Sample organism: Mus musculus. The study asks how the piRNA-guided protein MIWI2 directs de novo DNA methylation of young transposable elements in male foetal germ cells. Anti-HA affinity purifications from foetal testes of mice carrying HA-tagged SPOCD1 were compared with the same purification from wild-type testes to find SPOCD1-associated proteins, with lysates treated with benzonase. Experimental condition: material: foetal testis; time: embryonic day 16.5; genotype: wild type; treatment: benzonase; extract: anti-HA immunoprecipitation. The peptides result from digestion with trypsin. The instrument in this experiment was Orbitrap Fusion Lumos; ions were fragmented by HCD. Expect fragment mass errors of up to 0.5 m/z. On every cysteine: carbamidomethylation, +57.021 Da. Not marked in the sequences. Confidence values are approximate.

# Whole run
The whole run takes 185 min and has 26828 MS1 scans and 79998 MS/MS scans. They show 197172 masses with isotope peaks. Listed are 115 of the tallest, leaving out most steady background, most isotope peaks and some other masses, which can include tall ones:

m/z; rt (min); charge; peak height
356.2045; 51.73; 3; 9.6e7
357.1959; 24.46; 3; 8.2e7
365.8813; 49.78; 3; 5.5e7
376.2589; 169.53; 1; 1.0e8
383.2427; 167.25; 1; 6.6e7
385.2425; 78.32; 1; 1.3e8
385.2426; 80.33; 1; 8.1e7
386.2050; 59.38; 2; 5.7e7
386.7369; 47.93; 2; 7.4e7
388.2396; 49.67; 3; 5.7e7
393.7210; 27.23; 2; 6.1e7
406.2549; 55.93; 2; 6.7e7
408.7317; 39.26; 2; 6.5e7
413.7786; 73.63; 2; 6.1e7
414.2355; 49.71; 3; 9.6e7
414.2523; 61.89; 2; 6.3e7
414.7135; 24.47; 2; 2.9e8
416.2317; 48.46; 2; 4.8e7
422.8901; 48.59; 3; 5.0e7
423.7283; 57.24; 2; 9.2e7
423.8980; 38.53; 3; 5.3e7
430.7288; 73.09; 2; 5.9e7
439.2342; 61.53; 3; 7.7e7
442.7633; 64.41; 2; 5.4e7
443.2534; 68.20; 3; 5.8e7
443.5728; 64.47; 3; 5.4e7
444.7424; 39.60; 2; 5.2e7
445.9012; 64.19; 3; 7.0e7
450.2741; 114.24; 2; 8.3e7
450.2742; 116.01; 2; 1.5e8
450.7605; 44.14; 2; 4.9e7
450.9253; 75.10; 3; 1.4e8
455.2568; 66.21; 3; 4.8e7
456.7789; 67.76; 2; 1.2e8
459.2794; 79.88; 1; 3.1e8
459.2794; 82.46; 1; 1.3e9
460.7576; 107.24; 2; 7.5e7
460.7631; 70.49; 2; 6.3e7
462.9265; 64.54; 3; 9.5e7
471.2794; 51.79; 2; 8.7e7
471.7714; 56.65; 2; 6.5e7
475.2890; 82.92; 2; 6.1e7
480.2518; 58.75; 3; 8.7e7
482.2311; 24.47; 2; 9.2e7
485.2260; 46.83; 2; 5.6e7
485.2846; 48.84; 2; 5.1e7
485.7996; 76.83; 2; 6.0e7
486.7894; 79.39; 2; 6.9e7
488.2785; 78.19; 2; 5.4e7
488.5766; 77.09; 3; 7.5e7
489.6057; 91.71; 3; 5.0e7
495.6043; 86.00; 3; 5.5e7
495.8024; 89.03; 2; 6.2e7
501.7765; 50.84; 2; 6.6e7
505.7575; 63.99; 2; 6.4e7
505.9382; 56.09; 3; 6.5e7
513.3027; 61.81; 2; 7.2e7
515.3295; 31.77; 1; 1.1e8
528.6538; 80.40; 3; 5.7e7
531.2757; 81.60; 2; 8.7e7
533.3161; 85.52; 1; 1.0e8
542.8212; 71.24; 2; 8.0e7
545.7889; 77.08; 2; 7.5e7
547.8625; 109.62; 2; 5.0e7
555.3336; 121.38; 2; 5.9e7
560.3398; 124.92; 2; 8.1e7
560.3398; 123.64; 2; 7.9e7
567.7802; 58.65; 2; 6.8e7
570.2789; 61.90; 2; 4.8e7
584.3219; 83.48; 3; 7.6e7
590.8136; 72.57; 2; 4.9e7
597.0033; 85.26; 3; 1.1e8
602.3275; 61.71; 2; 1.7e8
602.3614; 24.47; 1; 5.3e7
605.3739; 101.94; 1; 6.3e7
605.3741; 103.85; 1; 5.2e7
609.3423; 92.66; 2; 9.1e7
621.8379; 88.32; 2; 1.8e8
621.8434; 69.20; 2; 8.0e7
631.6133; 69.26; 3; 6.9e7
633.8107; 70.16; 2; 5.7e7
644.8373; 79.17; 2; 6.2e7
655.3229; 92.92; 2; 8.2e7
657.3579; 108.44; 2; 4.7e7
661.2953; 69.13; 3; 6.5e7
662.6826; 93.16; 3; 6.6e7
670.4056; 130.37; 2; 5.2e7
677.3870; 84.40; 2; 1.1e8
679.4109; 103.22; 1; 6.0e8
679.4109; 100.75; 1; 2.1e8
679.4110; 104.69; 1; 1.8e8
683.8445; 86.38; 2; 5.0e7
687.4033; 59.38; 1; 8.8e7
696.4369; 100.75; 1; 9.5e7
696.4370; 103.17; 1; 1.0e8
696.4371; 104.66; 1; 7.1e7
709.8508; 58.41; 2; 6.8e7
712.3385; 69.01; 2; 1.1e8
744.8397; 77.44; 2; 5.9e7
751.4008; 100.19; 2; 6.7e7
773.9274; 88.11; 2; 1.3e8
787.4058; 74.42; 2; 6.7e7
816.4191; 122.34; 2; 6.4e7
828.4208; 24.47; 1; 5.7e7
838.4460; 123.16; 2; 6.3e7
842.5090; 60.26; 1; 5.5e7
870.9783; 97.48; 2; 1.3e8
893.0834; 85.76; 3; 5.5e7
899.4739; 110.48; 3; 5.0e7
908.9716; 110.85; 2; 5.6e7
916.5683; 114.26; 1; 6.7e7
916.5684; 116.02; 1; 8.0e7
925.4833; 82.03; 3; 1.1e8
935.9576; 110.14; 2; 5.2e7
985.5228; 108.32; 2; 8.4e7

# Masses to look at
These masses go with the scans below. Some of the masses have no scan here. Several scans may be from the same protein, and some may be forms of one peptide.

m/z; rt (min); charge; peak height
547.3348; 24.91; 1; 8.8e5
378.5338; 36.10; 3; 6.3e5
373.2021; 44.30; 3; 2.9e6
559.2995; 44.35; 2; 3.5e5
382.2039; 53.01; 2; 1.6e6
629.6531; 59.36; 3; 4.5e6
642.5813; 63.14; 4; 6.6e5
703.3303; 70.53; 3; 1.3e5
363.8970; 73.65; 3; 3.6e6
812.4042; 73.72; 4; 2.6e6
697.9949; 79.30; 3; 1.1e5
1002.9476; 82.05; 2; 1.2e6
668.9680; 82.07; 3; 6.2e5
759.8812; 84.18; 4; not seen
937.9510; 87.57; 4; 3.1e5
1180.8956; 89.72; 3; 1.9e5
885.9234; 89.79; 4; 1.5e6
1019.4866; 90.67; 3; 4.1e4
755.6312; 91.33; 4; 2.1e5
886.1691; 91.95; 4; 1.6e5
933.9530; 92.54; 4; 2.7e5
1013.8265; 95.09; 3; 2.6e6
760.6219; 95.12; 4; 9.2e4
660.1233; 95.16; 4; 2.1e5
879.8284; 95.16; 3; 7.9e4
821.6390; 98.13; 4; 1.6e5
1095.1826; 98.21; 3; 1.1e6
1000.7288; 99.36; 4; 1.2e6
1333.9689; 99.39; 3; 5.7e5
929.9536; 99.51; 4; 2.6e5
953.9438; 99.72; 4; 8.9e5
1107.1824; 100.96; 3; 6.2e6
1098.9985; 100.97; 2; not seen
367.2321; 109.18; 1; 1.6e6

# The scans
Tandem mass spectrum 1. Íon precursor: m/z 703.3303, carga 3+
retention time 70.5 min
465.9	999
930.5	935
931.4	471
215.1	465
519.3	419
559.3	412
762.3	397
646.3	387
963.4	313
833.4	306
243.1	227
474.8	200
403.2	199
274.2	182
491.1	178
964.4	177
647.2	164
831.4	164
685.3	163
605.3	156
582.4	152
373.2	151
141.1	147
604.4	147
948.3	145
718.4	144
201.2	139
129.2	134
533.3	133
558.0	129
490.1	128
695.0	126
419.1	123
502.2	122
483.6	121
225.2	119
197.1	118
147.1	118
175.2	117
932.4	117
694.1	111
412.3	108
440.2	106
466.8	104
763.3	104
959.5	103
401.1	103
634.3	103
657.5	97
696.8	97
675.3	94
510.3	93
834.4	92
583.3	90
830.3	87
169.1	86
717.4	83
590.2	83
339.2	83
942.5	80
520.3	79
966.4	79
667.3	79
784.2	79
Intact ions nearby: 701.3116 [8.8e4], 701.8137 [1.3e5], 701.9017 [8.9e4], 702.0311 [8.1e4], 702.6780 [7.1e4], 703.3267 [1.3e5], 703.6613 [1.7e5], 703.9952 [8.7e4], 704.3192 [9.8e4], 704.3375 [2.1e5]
Ions assigned: 147.1 is y1, 519.3 is y4, 762.3 is y7, 833.4 is y8, 930.5 is y9, 465.9 is y9 2+, 373.2 is b3, 440.2 is b7 2+, 966.4 is b8, 533.3 is b9 2+, 502.2 is y4-NH3, 948.3 is b8-H2O, 520.3 is y4 isotope, 763.3 is y7 isotope, 834.4 is y8 isotope, 931.4 is y9 isotope
Putative peptide: KDEPM[Oxidation]DM[Oxidation]SVIPAGGEPFQK, 98%

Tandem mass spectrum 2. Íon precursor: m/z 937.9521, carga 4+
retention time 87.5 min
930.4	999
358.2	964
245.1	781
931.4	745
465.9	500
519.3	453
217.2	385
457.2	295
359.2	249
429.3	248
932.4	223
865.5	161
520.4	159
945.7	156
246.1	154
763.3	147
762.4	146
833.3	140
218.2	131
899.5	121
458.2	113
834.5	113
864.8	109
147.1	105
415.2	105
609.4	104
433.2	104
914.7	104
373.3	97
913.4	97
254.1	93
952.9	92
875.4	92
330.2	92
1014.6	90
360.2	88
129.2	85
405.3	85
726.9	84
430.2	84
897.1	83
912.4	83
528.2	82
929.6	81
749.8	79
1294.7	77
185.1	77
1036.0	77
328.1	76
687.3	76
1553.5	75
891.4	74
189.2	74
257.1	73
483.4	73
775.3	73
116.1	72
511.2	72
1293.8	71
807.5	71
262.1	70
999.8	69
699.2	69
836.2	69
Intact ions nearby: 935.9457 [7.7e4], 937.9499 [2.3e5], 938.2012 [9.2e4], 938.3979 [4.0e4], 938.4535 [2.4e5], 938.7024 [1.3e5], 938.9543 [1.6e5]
Compared with scan 1, this peptide measures about 1640.81 Da heavier. Recurring here: that scan's y1, y4, y7, y8, y9 and y9 2+.
Ions assigned: 147.1 is y1, 519.3 is y4, 762.4 is y7, 833.3 is y8, 930.4 is y9, 465.9 is y9 2+, 836.2 is y23 3+, 189.2 is b2, 433.2 is b4, 217.2 is b4 2+, 257.1 is y2-H2O, 687.3 is y6-H2O, 912.4 is y9-H2O, 913.4 is y9-NH3, 415.2 is b4-H2O, 528.2 is b5-H2O, 899.5 is b9-NH3, 520.4 is y4 isotope, 931.4 is y9 isotope
Putative peptide: STPFIVPSSPTEQGGRKDEPM[Oxidation]DM[Oxidation]SVIPAGGEPFQK, 90%

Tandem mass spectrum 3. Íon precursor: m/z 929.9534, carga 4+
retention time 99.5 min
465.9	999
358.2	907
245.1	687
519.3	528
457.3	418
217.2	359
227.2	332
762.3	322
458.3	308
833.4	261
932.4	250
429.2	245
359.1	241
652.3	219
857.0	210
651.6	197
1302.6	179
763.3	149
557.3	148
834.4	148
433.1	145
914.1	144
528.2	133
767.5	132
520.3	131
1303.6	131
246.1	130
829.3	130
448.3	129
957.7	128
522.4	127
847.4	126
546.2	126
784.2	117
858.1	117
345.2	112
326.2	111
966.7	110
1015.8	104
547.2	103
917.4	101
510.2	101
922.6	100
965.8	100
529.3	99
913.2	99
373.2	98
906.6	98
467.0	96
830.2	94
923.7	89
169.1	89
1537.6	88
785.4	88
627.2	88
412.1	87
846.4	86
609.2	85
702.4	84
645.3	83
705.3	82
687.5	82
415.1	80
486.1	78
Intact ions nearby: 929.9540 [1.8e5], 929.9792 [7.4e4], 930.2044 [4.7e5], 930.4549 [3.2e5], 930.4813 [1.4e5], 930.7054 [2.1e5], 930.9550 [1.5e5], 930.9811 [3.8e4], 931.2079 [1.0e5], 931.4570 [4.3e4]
Against scan 2, the neutral mass is about 31.99 Da lighter. Shared peaks include that scan's b4, b4 2+, y4, y7, y8 and y9 2+.
Ions assigned: 519.3 is y4, 705.3 is y6, 762.3 is y7, 833.4 is y8, 465.9 is y9 2+, 522.4 is y10 2+, 917.4 is y17 2+, 1302.6 is y24 2+, 433.1 is b4, 217.2 is b4 2+, 546.2 is b5, 645.3 is b6, 829.3 is b8, 528.2 is b5-H2O, 415.1 is b4-H2O or b8 2+, 520.3 is y4 isotope, 763.3 is y7 isotope, 834.4 is y8 isotope
Putative peptide: STPFIVPSSPTEQGGRKDEPMDMSVIPAGGEPFQK, 90%

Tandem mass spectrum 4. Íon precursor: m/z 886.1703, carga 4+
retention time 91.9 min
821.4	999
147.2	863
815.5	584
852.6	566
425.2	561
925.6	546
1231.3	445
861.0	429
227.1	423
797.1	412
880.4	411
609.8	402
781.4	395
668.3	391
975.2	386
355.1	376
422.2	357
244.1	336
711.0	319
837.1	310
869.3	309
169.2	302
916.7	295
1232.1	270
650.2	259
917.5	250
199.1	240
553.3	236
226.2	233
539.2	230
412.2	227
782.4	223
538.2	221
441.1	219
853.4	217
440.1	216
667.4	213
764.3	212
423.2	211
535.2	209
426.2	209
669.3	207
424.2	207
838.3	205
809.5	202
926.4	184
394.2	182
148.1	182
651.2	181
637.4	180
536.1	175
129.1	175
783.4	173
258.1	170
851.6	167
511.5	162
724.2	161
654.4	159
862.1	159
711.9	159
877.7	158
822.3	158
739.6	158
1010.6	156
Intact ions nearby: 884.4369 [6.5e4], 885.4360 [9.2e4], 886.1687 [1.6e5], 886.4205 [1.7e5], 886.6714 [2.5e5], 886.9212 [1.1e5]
Ions assigned: 147.2 is y1, 654.4 is y5, 783.4 is y6, 609.8 is y10 2+, 667.4 is y11 2+, 711.0 is y12 2+, 861.0 is y15 2+, 925.6 is y16 2+, 1010.6 is y18 2+, 1231.3 is y22 2+, 821.4 is y22 3+, 244.1 is b2, 553.3 is b5, 668.3 is b6, 781.4 is b7, 880.4 is b8, 129.1 is y1-H2O, 258.1 is y2-H2O, 637.4 is y5-NH3, 422.2 is b4-H2O, 535.2 is b5-H2O, 764.3 is b7-NH3, 412.2 is a4, 650.2 is b6-H2O or y17 3+, 975.2 is y17 2+ or b18 2+, 669.3 is b6 isotope, 782.4 is b7 isotope
Putative peptide: ENPVLDIVSNPEQSAVEQGDSN[Deamidated]SSFNEHLKEK, 85%; or ENPVLDIVSNPEQSAVEQGDSNSSFN[Deamidated]EHLKEK, 10%
Positional isomers that this scan does not fully resolve.

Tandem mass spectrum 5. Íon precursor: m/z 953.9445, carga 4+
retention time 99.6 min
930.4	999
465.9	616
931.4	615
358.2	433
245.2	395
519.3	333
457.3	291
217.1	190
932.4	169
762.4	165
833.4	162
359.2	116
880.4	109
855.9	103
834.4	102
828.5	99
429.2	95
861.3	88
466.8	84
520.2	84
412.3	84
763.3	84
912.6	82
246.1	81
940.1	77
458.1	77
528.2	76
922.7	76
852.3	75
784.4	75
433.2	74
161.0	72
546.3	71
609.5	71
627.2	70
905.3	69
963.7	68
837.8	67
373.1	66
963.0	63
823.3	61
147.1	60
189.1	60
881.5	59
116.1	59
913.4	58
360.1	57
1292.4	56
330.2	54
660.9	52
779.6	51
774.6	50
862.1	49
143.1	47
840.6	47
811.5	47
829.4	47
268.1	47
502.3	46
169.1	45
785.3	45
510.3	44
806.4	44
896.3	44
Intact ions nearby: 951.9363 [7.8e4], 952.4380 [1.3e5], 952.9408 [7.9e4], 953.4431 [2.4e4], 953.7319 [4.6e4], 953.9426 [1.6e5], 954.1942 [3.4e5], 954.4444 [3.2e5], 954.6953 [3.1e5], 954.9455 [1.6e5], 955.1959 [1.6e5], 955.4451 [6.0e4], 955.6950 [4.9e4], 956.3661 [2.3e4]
Ions assigned: 147.1 is y1, 519.3 is y4, 762.4 is y7, 833.4 is y8, 930.4 is y9, 465.9 is y9 2+, 189.1 is b2, 433.2 is b4, 217.1 is b4 2+, 546.3 is b5, 861.3 is b16 2+, 502.3 is y4-NH3, 912.6 is y9-H2O, 268.1 is b3-H2O, 528.2 is b5-H2O, 627.2 is b6-H2O, 811.5 is b8-H2O, 161.0 is a2, 520.2 is y4 isotope, 763.3 is y7 isotope, 834.4 is y8 isotope, 931.4 is y9 isotope
Putative peptide: STPFIVPSS[Phospho]PTEQGGRKDEPM[Oxidation]DMSVIPAGGEPFQK, 35%; or STPFIVPSS[Phospho]PTEQGGRKDEPMDM[Oxidation]SVIPAGGEPFQK, 30%; or STPFIVPSSPTEQGGRKDEPMDM[Oxidation]S[Phospho]VIPAGGEPFQK, 10%
Positional isomers that this scan does not fully resolve.

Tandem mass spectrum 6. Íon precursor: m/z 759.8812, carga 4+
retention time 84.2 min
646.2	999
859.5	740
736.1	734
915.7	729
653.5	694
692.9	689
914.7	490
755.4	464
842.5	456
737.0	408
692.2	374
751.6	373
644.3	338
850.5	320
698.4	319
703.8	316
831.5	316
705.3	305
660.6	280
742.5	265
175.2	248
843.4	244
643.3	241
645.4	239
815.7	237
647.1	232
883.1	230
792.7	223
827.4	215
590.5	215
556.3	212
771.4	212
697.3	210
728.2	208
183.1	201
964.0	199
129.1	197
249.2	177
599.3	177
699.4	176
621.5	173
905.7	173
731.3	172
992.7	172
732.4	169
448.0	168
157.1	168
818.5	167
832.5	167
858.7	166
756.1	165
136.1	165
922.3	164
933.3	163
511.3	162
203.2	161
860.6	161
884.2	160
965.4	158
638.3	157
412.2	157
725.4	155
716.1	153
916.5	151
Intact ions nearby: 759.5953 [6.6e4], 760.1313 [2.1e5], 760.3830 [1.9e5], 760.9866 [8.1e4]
Ions assigned: 175.2 is y1, 638.3 is y5, 965.4 is y8, 736.1 is y13 2+, 792.7 is y14 2+, 914.7 is y16 2+, 964.0 is y17 2+, 599.3 is b5, 698.4 is b6, 842.5 is b8, 827.4 is b16 2+, 157.1 is y1-H2O, 992.7 is b19 2+ or y18 2+, 755.4 is prec-H2O 4+, 699.4 is b6 isotope, 843.4 is b8 isotope
Putative peptide: LRETVVSGPLGVEDISPSM[Oxidation]SPDDKSFTR at M+1, 98%

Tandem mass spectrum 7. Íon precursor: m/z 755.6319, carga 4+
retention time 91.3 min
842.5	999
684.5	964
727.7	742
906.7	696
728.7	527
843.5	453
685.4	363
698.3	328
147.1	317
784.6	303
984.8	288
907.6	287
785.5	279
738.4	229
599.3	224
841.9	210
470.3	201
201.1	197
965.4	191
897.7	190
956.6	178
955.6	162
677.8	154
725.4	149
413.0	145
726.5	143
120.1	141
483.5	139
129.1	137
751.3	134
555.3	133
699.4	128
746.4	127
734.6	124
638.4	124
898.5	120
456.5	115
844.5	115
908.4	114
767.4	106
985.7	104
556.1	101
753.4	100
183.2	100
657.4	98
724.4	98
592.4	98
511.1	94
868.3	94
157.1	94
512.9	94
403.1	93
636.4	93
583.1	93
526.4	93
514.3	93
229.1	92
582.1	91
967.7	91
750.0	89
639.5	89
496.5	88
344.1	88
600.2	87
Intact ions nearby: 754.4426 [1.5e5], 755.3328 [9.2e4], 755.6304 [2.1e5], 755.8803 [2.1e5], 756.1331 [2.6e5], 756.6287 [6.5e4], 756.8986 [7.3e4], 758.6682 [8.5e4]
Ions assigned: 638.4 is y5, 753.4 is y6, 868.3 is y7, 965.4 is y8, 483.5 is y8 2+, 592.4 is y10 2+, 684.5 is y12 2+, 727.7 is y13 2+, 784.6 is y14 2+, 841.9 is y15 2+, 906.7 is y16 2+, 599.3 is b5, 698.3 is b6, 842.5 is b8, 470.3 is b9 2+, 555.3 is b11 2+, 157.1 is y1-H2O, 767.4 is b7-H2O, 984.8 is b19 2+ or y18 2+, 751.3 is prec-H2O 4+, 120.1 is imm F, 600.2 is b5 isotope, 699.4 is b6 isotope, 843.5 is b8 isotope
Putative peptide: LRETVVSGPLGVEDISPSMSPDDKSFTR, 99%

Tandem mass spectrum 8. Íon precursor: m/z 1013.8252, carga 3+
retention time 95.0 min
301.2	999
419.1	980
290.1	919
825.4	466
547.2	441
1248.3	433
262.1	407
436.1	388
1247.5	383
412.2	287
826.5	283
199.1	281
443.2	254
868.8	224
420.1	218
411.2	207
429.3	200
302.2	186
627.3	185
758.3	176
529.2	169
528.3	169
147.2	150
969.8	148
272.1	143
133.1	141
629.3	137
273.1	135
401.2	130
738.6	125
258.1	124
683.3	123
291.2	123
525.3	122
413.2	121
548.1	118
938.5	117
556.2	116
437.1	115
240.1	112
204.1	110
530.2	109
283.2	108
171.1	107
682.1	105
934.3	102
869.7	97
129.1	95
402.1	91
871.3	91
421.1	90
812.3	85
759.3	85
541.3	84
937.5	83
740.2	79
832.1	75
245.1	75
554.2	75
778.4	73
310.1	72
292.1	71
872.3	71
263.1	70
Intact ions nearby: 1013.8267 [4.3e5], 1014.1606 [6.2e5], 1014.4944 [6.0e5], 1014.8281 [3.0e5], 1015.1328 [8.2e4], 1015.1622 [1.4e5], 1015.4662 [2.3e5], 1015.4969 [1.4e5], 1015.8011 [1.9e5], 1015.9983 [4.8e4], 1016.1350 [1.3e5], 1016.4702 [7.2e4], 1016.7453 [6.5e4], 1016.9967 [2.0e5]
Ions assigned: 147.2 is y1, 204.1 is y2, 301.2 is y3, 429.3 is y4, 528.3 is y5, 629.3 is y6, 825.4 is y8, 938.5 is y9, 683.3 is y13 2+, 812.3 is y15 2+, 934.3 is y17 2+, 969.8 is y18 2+, 1247.5 is y23 2+, 832.1 is y23 3+, 290.1 is b2, 419.1 is b3, 547.2 is b4, 129.1 is y1-H2O, 283.2 is y3-H2O, 411.2 is y4-H2O, 412.2 is y4-NH3, 738.6 is y14-H2O 2+, 272.1 is b2-H2O, 401.2 is b3-H2O, 529.2 is b4-H2O, 627.3 is b5-NH3, 133.1 is a1, 262.1 is a2, 420.1 is b3 isotope, 548.1 is b4 isotope, 826.5 is y8 isotope
Putative peptide: CEEQPTEDIAMIEQPSKDIPVTVQPGK, 99%

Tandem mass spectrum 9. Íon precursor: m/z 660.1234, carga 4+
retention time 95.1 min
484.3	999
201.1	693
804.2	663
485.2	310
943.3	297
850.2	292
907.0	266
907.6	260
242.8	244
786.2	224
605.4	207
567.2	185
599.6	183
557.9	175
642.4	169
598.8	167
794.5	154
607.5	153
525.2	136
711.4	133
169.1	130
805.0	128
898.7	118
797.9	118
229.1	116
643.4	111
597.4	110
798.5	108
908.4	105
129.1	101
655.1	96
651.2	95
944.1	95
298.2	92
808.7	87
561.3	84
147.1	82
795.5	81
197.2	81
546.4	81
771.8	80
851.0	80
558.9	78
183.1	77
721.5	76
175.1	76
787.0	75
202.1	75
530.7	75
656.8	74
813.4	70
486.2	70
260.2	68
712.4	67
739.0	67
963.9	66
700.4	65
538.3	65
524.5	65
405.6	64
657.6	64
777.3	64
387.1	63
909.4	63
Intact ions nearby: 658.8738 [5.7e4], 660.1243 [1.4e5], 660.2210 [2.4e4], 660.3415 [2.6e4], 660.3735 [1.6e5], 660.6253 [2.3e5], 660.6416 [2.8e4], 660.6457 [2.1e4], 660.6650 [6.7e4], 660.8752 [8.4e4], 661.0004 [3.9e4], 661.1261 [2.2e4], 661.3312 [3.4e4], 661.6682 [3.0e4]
Ions assigned: 175.1 is y1, 387.1 is y3, 484.3 is y4, 242.8 is y4 2+, 597.4 is y5, 711.4 is y6, 598.8 is y10 2+, 943.3 is y17 2+, 804.2 is y22 3+, 229.1 is b2, 907.6 is b9, 721.5 is b14 2+, 963.9 is b18 2+, 201.1 is a2, 298.2 is a3, 485.2 is y4 isotope, 712.4 is y6 isotope, 908.4 is b9 isotope
Putative peptide: DIPVTVQPGKGIHVVEEQNLPLVR, 99%

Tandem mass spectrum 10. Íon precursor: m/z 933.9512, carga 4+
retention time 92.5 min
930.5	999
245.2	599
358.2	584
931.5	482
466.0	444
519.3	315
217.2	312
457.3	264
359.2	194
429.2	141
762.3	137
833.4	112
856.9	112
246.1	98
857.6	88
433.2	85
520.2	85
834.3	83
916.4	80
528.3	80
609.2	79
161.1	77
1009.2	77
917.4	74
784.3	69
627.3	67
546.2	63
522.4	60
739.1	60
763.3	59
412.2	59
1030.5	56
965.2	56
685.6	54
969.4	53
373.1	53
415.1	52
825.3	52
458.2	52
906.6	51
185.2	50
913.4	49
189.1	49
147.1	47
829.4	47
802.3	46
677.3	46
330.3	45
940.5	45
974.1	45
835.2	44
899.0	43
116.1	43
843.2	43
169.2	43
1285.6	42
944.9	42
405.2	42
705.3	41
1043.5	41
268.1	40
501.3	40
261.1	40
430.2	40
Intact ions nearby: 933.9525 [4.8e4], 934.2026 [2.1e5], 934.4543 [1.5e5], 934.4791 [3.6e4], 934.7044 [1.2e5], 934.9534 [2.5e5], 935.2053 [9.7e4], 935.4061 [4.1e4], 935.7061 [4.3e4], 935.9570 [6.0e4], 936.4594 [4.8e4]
Ions assigned: 147.1 is y1, 519.3 is y4, 705.3 is y6, 762.3 is y7, 833.4 is y8, 930.5 is y9, 466.0 is y9 2+, 1043.5 is y10, 522.4 is y10 2+, 189.1 is b2, 433.2 is b4, 217.2 is b4 2+, 546.2 is b5, 829.4 is b8, 501.3 is y4-H2O, 913.4 is y9-NH3, 268.1 is b3-H2O, 528.3 is b5-H2O, 627.3 is b6-H2O, 161.1 is a2, 520.2 is y4 isotope, 763.3 is y7 isotope, 931.5 is y9 isotope
Putative peptide: STPFIVPSSPTEQGGRKDEPM[Oxidation]DMSVIPAGGEPFQK, 50%; or STPFIVPSSPTEQGGRKDEPMDM[Oxidation]SVIPAGGEPFQK, 40%
Positional isomers that this scan does not fully resolve.

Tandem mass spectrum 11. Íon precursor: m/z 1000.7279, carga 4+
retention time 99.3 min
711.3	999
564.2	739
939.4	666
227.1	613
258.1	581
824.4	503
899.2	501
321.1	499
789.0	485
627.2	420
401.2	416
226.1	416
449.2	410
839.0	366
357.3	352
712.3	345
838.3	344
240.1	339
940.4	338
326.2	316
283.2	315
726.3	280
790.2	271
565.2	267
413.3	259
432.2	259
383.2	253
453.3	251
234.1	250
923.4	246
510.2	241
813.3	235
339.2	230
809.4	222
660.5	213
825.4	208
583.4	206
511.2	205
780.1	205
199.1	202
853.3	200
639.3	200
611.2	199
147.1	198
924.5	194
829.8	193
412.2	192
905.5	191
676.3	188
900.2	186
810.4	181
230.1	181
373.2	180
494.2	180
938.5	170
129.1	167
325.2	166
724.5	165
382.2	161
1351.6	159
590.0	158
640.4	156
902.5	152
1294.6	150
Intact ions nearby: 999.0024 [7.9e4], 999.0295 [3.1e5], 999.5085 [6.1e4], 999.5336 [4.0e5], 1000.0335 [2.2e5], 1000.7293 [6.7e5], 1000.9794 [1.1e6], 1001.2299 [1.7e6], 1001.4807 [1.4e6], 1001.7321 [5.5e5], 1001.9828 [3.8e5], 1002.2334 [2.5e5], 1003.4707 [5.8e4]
Ions assigned: 147.1 is y1, 234.1 is y2, 321.1 is y3, 449.2 is y4, 564.2 is y5, 711.3 is y6, 824.4 is y7, 939.4 is y8, 258.1 is b2, 357.3 is b3, 923.4 is b8, 583.4 is b10 2+, 1294.6 is b11, 1351.6 is b12, 676.3 is b12 2+, 789.0 is b14 2+, 838.3 is b15 2+, 902.5 is b16 2+, 129.1 is y1-H2O, 432.2 is y4-NH3, 240.1 is b2-H2O, 339.2 is b3-H2O, 905.5 is b8-H2O, 230.1 is a2, 565.2 is y5 isotope, 712.3 is y6 isotope, 825.4 is y7 isotope, 940.4 is y8 isotope
Putative peptide: EQVPARELLEEGPQVQPSSEPEVSSTQEDLFDQSSK, 99%

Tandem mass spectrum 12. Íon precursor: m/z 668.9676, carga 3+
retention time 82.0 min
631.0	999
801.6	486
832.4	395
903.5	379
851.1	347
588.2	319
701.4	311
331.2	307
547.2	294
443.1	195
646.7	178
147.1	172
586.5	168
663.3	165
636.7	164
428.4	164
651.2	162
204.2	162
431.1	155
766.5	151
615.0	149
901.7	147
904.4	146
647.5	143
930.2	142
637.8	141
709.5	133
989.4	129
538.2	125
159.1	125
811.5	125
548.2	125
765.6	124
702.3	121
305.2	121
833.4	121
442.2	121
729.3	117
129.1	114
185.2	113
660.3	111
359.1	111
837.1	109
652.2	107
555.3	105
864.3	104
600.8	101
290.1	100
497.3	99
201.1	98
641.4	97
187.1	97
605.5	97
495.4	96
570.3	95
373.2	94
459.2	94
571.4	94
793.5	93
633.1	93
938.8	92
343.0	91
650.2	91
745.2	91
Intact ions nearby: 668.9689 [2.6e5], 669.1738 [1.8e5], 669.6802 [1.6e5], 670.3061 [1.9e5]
Relative to scan 8, the neutral mass is about 1034.57 Da lighter. The peaks in common include scan 8's b2, b4 and y1.
Ions assigned: 147.1 is y1, 331.2 is y3, 459.2 is y4, 588.2 is y5, 701.4 is y6, 832.4 is y7, 903.5 is y8, 631.0 is y11 2+, 290.1 is b2, 547.2 is b4, 745.2 is b6, 989.4 is b8, 495.4 is b8 2+, 709.5 is b12 2+, 930.2 is b16 2+, 129.1 is y1-H2O, 570.3 is y5-H2O, 663.3 is prec-H2O 3+, 548.2 is b4 isotope, 702.3 is y6 isotope, 833.4 is y7 isotope, 904.4 is y8 isotope
Putative peptide: CEEQPTEDIAMIEQPSK, 99%

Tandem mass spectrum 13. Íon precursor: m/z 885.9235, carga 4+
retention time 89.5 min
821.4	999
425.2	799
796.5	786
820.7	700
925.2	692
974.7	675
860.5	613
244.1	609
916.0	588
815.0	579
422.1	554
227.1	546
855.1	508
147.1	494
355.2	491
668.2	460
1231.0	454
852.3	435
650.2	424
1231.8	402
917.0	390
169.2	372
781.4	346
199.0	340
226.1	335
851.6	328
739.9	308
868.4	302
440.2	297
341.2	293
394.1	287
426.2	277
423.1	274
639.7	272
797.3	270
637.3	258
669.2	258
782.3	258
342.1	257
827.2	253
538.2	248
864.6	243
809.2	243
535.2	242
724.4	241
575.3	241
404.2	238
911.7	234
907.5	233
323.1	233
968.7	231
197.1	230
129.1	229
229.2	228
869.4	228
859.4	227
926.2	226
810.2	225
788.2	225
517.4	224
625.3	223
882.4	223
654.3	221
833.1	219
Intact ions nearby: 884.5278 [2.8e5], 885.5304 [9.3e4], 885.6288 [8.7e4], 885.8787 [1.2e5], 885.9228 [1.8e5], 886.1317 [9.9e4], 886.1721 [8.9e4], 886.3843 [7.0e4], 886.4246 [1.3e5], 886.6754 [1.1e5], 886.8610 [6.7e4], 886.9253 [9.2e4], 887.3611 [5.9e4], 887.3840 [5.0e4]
Against scan 4, the neutral mass is about 0.99 Da lighter. The peaks in common include scan 4's b2, b6, b7, y1, y5, y15 2+, y16 2+ and y22 2+.
Ions assigned: 147.1 is y1, 404.2 is y3, 517.4 is y4, 654.3 is y5, 796.5 is y14 2+, 860.5 is y15 2+, 925.2 is y16 2+, 974.7 is y17 2+, 1231.0 is y22 2+, 244.1 is b2, 341.2 is b3, 440.2 is b4, 668.2 is b6, 781.4 is b7, 911.7 is b17 2+, 129.1 is y1-H2O, 637.3 is y5-NH3, 226.1 is b2-H2O, 323.1 is b3-H2O, 535.2 is b5-H2O, 650.2 is y17 3+ or b6-H2O, 669.2 is b6 isotope
Putative peptide: ENPVLDIVSNPEQSAVEQGDSNSSFNEHLKEK, 90%

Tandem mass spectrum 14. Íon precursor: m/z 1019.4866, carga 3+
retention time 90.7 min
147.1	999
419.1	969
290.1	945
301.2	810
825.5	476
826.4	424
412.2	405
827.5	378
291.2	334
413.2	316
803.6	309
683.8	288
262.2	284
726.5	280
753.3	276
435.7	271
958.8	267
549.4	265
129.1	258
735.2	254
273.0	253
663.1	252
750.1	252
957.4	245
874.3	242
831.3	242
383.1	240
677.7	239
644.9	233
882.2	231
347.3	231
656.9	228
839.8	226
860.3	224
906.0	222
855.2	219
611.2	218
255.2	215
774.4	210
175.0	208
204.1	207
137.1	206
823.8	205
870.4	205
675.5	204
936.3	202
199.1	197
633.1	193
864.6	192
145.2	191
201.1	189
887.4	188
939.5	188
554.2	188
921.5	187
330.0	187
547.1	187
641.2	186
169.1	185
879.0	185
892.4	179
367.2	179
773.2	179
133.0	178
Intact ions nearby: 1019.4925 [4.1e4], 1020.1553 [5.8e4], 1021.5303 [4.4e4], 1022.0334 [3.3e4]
Compared with scan 8, the neutral mass is about 16.98 Da heavier. Recurring here: scan 8's b2, b3, b4, y1, y2, y3 and y13 2+.
Ions assigned: 147.1 is y1, 204.1 is y2, 301.2 is y3, 826.4 is y8, 939.5 is y9, 683.8 is y13 2+, 290.1 is b2, 419.1 is b3, 547.1 is b4, 874.3 is b7, 129.1 is y1-H2O, 412.2 is y4-H2O, 921.5 is y9-H2O, 133.0 is a1
Putative peptide: CEEQPTEDIAM[Oxidation]IEQPSKDIPVTVQ[Deamidated]PGK, 65%; or CEEQPTEDIAM[Oxidation]IEQ[Deamidated]PSKDIPVTVQPGK, 10%
Positional isomers that this scan does not fully resolve.

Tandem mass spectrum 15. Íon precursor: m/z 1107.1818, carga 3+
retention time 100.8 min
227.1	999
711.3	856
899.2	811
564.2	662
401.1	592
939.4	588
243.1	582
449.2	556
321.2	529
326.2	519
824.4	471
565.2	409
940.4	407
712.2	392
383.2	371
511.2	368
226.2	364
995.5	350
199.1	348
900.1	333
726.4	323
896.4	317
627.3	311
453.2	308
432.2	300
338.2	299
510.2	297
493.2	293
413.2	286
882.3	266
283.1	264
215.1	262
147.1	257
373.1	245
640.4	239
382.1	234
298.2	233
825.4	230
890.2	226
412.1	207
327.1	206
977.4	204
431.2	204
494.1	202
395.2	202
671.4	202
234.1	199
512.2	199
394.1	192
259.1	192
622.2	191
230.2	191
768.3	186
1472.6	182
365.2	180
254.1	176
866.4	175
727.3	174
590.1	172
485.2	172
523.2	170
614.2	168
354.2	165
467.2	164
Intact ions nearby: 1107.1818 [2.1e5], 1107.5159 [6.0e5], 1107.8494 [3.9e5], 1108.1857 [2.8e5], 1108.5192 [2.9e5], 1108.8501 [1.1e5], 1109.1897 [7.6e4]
Compared with scan 11, this peptide measures about 680.36 Da lighter. The peaks in common include scan 11's y1, y2, y3, y4, y5, y6, y7 and y8. Moved by the same mass: that scan's b8 to 243.1 (b2 here), b11 to 614.2 (b5 here), b12 to 671.4 (b6 here).
Ions assigned: 147.1 is y1, 234.1 is y2, 321.2 is y3, 449.2 is y4, 564.2 is y5, 711.3 is y6, 824.4 is y7, 939.4 is y8, 899.2 is y16 2+, 243.1 is b2, 485.2 is b4, 614.2 is b5, 671.4 is b6, 768.3 is b7, 896.4 is b8, 995.5 is b9, 431.2 is y4-H2O, 432.2 is y4-NH3, 338.2 is b3-H2O, 467.2 is b4-H2O, 977.4 is b9-H2O, 866.4 is b16-H2O 2+, 215.1 is a2, 712.2 is y6 isotope, 825.4 is y7 isotope, 940.4 is y8 isotope
Putative peptide: ELLEEGPQVQPSSEPEVSSTQEDLFDQSSK, 99%

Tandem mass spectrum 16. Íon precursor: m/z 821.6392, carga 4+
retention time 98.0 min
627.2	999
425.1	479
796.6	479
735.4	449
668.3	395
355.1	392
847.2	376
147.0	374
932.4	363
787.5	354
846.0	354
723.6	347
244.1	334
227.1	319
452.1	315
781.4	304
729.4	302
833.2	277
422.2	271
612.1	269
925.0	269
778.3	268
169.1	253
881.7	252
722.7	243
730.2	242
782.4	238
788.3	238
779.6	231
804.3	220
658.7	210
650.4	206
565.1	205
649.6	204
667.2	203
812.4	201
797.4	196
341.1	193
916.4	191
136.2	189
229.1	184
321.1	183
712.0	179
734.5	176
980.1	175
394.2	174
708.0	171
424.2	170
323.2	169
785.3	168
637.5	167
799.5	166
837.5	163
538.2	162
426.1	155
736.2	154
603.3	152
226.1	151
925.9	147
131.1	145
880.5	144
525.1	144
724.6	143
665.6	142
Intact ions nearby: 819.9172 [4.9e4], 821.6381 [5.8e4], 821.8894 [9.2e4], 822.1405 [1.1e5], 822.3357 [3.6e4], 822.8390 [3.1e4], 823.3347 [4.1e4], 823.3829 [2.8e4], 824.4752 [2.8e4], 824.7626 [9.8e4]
Against scan 13, the neutral mass is about 257.14 Da lighter. Recurring here: scan 13's b2, b3, b6, b7 and y1. Shifted by that mass, divided by the ion's charge: that scan's y16 2+ to 796.6 (y14 2+ here), y17 2+ to 846.0 (y15 2+ here).
Ions assigned: 147.0 is y1, 787.5 is y6, 394.2 is y6 2+, 538.2 is y9 2+, 796.6 is y14 2+, 846.0 is y15 2+, 881.7 is y16 2+, 925.0 is y17 2+, 244.1 is b2, 341.1 is b3, 668.3 is b6, 781.4 is b7, 880.5 is b8, 847.2 is b16 2+, 226.1 is b2-H2O, 422.2 is b4-H2O
Putative peptide: ENPVLDIVSNPEQSAVEQGDSNSSFNEHLK, 99%

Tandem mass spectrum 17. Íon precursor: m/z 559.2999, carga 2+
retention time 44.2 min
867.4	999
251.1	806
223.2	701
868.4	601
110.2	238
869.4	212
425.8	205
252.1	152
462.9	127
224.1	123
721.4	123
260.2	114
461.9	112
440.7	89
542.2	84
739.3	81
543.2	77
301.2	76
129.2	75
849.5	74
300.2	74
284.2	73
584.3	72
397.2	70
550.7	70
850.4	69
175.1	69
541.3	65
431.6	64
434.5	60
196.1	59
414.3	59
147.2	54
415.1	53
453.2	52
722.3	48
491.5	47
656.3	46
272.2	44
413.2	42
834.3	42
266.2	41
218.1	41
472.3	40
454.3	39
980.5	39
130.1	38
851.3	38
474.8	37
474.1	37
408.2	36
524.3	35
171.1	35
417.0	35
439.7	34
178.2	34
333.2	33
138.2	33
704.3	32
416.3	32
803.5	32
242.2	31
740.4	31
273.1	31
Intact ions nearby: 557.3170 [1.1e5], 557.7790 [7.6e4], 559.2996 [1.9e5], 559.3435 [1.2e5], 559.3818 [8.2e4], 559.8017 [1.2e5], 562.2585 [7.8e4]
Ions assigned: 147.2 is y1, 284.2 is y2, 415.1 is y3, 656.3 is y5, 867.4 is y7, 980.5 is y8, 251.1 is b2, 834.3 is b7, 129.2 is y1-H2O, 266.2 is y2-H2O, 397.2 is y3-H2O, 849.5 is y7-H2O, 223.2 is a2, 868.4 is y7 isotope
Putative peptide: HLPNLQMHK, 99%

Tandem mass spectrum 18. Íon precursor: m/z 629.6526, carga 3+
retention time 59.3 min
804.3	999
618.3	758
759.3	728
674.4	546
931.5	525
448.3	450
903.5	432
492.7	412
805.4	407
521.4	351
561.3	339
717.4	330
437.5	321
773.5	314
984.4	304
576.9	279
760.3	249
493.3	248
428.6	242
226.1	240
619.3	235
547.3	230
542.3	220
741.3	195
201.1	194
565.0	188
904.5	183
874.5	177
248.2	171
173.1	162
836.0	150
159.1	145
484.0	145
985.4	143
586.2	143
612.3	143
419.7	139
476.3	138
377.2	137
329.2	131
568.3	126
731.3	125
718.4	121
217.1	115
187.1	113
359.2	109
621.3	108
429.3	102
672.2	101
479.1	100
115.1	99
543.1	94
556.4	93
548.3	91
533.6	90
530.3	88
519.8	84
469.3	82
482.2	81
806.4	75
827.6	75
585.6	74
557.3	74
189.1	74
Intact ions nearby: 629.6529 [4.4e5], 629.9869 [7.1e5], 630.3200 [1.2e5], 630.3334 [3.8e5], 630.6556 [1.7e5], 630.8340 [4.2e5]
Ions assigned: 248.2 is y2, 377.2 is y3, 476.3 is y4, 547.3 is y5, 618.3 is y6, 717.4 is y7, 804.3 is y8, 903.5 is y9, 565.0 is y11 2+, 836.0 is y16 2+, 217.1 is b2, 672.2 is b6, 759.3 is b7, 428.6 is b8 2+, 984.4 is b9, 492.7 is b9 2+, 542.3 is b10 2+, 586.2 is b11 2+, 530.3 is y5-NH3, 741.3 is b7-H2O, 576.9 is b11-H2O 2+, 731.3 is a7, 359.2 is y3-H2O or y7 2+, 548.3 is y5 isotope, 619.3 is y6 isotope, 718.4 is y7 isotope, 760.3 is b7 isotope, 805.4 is y8 isotope, 904.5 is y9 isotope, 985.4 is b9 isotope
Putative peptide: SEDRPSSPQVSVAAVETK, 99%

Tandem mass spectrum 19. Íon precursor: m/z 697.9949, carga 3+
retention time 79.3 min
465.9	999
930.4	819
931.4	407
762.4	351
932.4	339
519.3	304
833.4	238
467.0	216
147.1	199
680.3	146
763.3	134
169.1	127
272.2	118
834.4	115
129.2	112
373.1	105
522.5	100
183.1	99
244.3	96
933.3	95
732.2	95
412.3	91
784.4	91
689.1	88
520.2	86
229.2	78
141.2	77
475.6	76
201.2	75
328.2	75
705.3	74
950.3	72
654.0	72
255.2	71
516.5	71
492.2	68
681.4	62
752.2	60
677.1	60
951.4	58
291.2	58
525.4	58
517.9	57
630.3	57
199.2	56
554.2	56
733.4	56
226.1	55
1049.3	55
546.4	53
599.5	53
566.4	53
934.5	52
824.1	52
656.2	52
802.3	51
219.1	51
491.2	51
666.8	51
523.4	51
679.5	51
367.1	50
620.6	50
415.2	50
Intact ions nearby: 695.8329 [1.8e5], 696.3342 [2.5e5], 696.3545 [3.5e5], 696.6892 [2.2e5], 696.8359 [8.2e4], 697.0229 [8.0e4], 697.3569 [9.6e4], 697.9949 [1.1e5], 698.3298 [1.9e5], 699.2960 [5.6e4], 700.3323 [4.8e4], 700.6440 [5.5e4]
Against scan 1, the neutral mass is about 16.01 Da lighter. Shared peaks include scan 1's b3, y1, y4, y7, y8, y9 and y9 2+. Moved by the same mass, divided by the ion's charge: that scan's b8 to 950.3, b9 2+ to 525.4.
Ions assigned: 147.1 is y1, 519.3 is y4, 705.3 is y6, 762.4 is y7, 833.4 is y8, 930.4 is y9, 465.9 is y9 2+, 522.5 is y10 2+, 373.1 is b3, 732.2 is b6, 950.3 is b8, 1049.3 is b9, 525.4 is b9 2+, 226.1 is b2-H2O, 129.2 is y1-H2O or y2-H2O 2+, 520.2 is y4 isotope, 733.4 is b6 isotope, 763.3 is y7 isotope, 834.4 is y8 isotope, 931.4 is y9 isotope
Putative peptide: KDEPM[Oxidation]DMSVIPAGGEPFQK, 90%; or KDEPMDM[Oxidation]SVIPAGGEPFQK, 10%
Positional isomers that this scan does not fully resolve.

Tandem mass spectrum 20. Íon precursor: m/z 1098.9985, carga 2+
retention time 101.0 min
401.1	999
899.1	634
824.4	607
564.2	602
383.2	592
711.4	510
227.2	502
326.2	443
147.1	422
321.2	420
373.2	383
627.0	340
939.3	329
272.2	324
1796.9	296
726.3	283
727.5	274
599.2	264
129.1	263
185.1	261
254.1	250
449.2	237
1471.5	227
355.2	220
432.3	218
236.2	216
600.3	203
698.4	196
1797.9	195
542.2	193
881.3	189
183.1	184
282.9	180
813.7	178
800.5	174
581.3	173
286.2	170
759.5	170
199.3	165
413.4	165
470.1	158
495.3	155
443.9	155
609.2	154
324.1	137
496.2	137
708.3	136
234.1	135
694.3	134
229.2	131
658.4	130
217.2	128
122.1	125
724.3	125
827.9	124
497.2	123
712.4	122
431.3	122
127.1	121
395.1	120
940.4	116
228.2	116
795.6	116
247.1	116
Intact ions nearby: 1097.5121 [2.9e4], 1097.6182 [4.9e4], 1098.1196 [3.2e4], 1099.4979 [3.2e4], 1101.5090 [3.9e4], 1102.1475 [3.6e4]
Relative to scan 15, the neutral mass is about 1122.54 Da lighter. Recurring here: that scan's y2, y3, y4, y5, y6, y7, y8 and y16 2+.
Ions assigned: 147.1 is y1, 234.1 is y2, 321.2 is y3, 449.2 is y4, 564.2 is y5, 711.4 is y6, 824.4 is y7, 939.3 is y8, 1471.5 is y13, 1796.9 is y16, 899.1 is y16 2+, 185.1 is b2, 272.2 is b3, 401.1 is b4, 627.0 is b6, 726.3 is b7, 129.1 is y1-H2O, 217.2 is y2-NH3, 431.3 is y4-H2O, 432.3 is y4-NH3, 694.3 is y6-NH3, 254.1 is b3-H2O, 383.2 is b4-H2O, 609.2 is b6-H2O, 708.3 is b7-H2O, 373.2 is a4, 599.2 is a6, 698.4 is a7, 712.4 is y6 isotope, 940.4 is y8 isotope, 1797.9 is y16 isotope
Putative peptide: PSSEPEVSSTQEDLFDQSSK, 90%

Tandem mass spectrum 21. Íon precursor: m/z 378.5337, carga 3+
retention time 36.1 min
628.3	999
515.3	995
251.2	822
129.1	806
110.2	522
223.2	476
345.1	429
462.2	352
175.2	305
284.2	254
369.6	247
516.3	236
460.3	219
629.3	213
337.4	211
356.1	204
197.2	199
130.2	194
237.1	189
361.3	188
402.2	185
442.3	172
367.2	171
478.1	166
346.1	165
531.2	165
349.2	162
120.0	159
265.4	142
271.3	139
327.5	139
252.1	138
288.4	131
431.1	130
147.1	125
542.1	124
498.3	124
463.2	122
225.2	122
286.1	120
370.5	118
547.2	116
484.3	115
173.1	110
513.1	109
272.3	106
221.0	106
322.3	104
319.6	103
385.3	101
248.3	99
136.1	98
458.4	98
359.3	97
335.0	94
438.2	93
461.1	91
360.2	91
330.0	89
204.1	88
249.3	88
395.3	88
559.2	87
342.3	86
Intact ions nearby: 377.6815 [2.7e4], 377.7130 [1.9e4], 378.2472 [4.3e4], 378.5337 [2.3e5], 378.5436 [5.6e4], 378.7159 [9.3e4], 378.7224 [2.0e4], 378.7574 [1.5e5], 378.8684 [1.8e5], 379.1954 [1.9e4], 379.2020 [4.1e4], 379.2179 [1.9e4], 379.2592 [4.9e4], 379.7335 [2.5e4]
Compared with scan 17, the neutral mass is about 15.99 Da heavier. Recurring here: scan 17's b2, y1 and y2. Moved by the same mass: that scan's y3 to 431.1.
Ions assigned: 147.1 is y1, 284.2 is y2, 431.1 is y3, 559.2 is y4, 442.3 is y7 2+, 251.2 is b2, 462.2 is b4, 288.4 is b5 2+, 129.1 is y1-H2O, 223.2 is a2, 110.2 is imm H, 463.2 is b4 isotope
Putative peptide: HLPNLQM[Oxidation]HK, 90%

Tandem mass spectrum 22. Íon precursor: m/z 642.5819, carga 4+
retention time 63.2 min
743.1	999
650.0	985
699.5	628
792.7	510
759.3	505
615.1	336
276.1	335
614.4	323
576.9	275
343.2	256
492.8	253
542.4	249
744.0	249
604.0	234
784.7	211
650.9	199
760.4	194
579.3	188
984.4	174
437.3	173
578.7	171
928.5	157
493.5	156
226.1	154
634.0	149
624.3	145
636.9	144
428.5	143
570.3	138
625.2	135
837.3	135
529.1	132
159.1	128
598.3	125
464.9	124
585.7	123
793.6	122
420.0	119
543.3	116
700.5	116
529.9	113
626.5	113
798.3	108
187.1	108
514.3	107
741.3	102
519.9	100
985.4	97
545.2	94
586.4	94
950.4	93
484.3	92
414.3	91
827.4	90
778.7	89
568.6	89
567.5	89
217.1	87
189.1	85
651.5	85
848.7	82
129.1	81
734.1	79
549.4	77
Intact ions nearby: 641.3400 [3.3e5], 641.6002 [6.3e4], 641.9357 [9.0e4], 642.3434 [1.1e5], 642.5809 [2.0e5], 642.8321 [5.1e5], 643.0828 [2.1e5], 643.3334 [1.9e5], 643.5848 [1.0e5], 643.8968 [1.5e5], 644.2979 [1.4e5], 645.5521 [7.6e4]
Compared with scan 18, this peptide measures about 680.36 Da heavier. Recurring here: that scan's b2, b7, b9, b9 2+ and b10 2+. Shifted by that mass: scan 18's y2 to 928.5 (y8 here).
Ions assigned: 343.2 is y3, 570.3 is y5, 827.4 is y7, 414.3 is y7 2+, 928.5 is y8, 464.9 is y8 2+, 614.4 is y11 2+, 650.0 is y12 2+, 699.5 is y13 2+, 743.1 is y14 2+, 792.7 is y15 2+, 217.1 is b2, 759.3 is b7, 984.4 is b9, 492.8 is b9 2+, 542.4 is b10 2+, 585.7 is b11 2+, 734.1 is y14-H2O 2+, 741.3 is b7-H2O, 189.1 is a2, 760.4 is b7 isotope, 985.4 is b9 isotope
Putative peptide: SEDRPSSPQVSVAAVETKEQVPAR, 99%

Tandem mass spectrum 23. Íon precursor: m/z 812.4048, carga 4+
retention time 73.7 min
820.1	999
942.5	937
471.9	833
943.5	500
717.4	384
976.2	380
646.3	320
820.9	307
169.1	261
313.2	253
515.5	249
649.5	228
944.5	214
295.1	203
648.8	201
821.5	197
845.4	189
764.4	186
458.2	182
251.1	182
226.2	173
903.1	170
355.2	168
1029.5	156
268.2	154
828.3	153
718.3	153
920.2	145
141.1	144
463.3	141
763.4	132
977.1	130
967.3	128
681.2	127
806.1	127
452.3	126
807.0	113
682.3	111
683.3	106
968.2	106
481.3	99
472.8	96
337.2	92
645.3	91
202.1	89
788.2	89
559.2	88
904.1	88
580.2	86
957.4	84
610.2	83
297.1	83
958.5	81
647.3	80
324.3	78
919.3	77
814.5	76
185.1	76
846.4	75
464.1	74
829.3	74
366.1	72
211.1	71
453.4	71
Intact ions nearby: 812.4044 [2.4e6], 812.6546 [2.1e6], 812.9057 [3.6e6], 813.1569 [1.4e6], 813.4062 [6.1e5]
Ions assigned: 458.2 is y4, 559.2 is y5, 646.3 is y6, 717.4 is y7, 845.4 is y8, 942.5 is y9, 471.9 is y9 2+, 1029.5 is y10, 515.5 is y10 2+, 648.8 is y13 2+, 764.4 is y22 3+, 251.1 is b2, 366.1 is b3, 481.3 is b4, 610.2 is b5, 681.2 is b6, 957.4 is b8, 763.4 is b13 2+, 820.1 is b14 2+, 976.2 is b17 2+, 903.1 is b16-H2O 2+, 828.3 is b7 or y8-NH3, 647.3 is y6 isotope, 718.3 is y7 isotope, 846.4 is y8 isotope, 943.5 is y9 isotope
Putative peptide: LHDDEAM[Oxidation]ETEKPLLPSQPAVSPQASTPVSR, 99%

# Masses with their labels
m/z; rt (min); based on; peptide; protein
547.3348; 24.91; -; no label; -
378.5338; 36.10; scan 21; HLPNLQM[Oxidation]HK; Tp53bp1
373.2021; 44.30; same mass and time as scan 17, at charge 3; HLPNLQMHK; Tp53bp1
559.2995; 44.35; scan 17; HLPNLQMHK; Tp53bp1
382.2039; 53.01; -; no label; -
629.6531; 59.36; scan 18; SEDRPSSPQVSVAAVETK; Tp53bp1
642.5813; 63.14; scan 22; SEDRPSSPQVSVAAVETKEQVPAR; Tp53bp1
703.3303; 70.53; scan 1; KDEPM[Oxidation]DM[Oxidation]SVIPAGGEPFQK; a variant or close relative of Tp53bp1
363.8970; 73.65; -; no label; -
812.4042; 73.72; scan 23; LHDDEAM[Oxidation]ETEKPLLPSQPAVSPQASTPVSR; Tp53bp1
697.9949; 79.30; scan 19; KDEPM[Oxidation]DMSVIPAGGEPFQK (site uncertain); a variant or close relative of Tp53bp1
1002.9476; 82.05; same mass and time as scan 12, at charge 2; CEEQPTEDIAMIEQPSK; Tp53bp1
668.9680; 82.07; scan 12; CEEQPTEDIAMIEQPSK; Tp53bp1
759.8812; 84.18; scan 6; LRETVVSGPLGVEDISPSM[Oxidation]SPDDKSFTR at M+1; a variant or close relative of Tp53bp1
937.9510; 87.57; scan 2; STPFIVPSSPTEQGGRKDEPM[Oxidation]DM[Oxidation]SVIPAGGEPFQK; a variant or close relative of Tp53bp1
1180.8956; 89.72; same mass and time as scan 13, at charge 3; ENPVLDIVSNPEQSAVEQGDSNSSFNEHLKEK; Tp53bp1
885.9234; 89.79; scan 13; ENPVLDIVSNPEQSAVEQGDSNSSFNEHLKEK; Tp53bp1
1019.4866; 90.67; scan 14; CEEQPTEDIAM[Oxidation]IEQPSKDIPVTVQ[Deamidated]PGK (uncertain); Tp53bp1, if the peptide is right
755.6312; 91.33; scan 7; LRETVVSGPLGVEDISPSMSPDDKSFTR; a variant or close relative of Tp53bp1
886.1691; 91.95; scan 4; ENPVLDIVSNPEQSAVEQGDSN[Deamidated]SSFNEHLKEK (site uncertain); Tp53bp1
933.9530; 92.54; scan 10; STPFIVPSSPTEQGGRKDEPM[Oxidation]DMSVIPAGGEPFQK (site uncertain); a variant or close relative of Tp53bp1
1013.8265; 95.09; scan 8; CEEQPTEDIAMIEQPSKDIPVTVQPGK; Tp53bp1
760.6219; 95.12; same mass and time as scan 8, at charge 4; CEEQPTEDIAMIEQPSKDIPVTVQPGK; Tp53bp1
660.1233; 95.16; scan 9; DIPVTVQPGKGIHVVEEQNLPLVR; Tp53bp1
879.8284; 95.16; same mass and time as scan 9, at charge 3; DIPVTVQPGKGIHVVEEQNLPLVR; Tp53bp1
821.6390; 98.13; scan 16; ENPVLDIVSNPEQSAVEQGDSNSSFNEHLK; Tp53bp1
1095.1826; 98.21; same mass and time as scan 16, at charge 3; ENPVLDIVSNPEQSAVEQGDSNSSFNEHLK; Tp53bp1
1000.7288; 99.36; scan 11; EQVPARELLEEGPQVQPSSEPEVSSTQEDLFDQSSK; Tp53bp1
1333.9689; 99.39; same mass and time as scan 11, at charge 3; EQVPARELLEEGPQVQPSSEPEVSSTQEDLFDQSSK; Tp53bp1
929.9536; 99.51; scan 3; STPFIVPSSPTEQGGRKDEPMDMSVIPAGGEPFQK; a variant or close relative of Tp53bp1
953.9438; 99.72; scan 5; STPFIVPSS[Phospho]PTEQGGRKDEPM[Oxidation]DMSVIPAGGEPFQK (only a guess); a variant or close relative of Tp53bp1, if the peptide is right
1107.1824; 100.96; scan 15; ELLEEGPQVQPSSEPEVSSTQEDLFDQSSK; Tp53bp1
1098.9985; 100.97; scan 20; PSSEPEVSSTQEDLFDQSSK; Tp53bp1
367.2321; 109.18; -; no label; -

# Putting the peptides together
- Scans 1, 2, 3, 4, 6, 7, 8, 9, 10, 11, 12, 13, 15, 16, 17, 18, 19, 20, 21, 22 and 23: 15 peptides of TP53-binding protein 1 (Tp53bp1, P70399) or of its close relatives. Scans 5 and 14 may belong here too.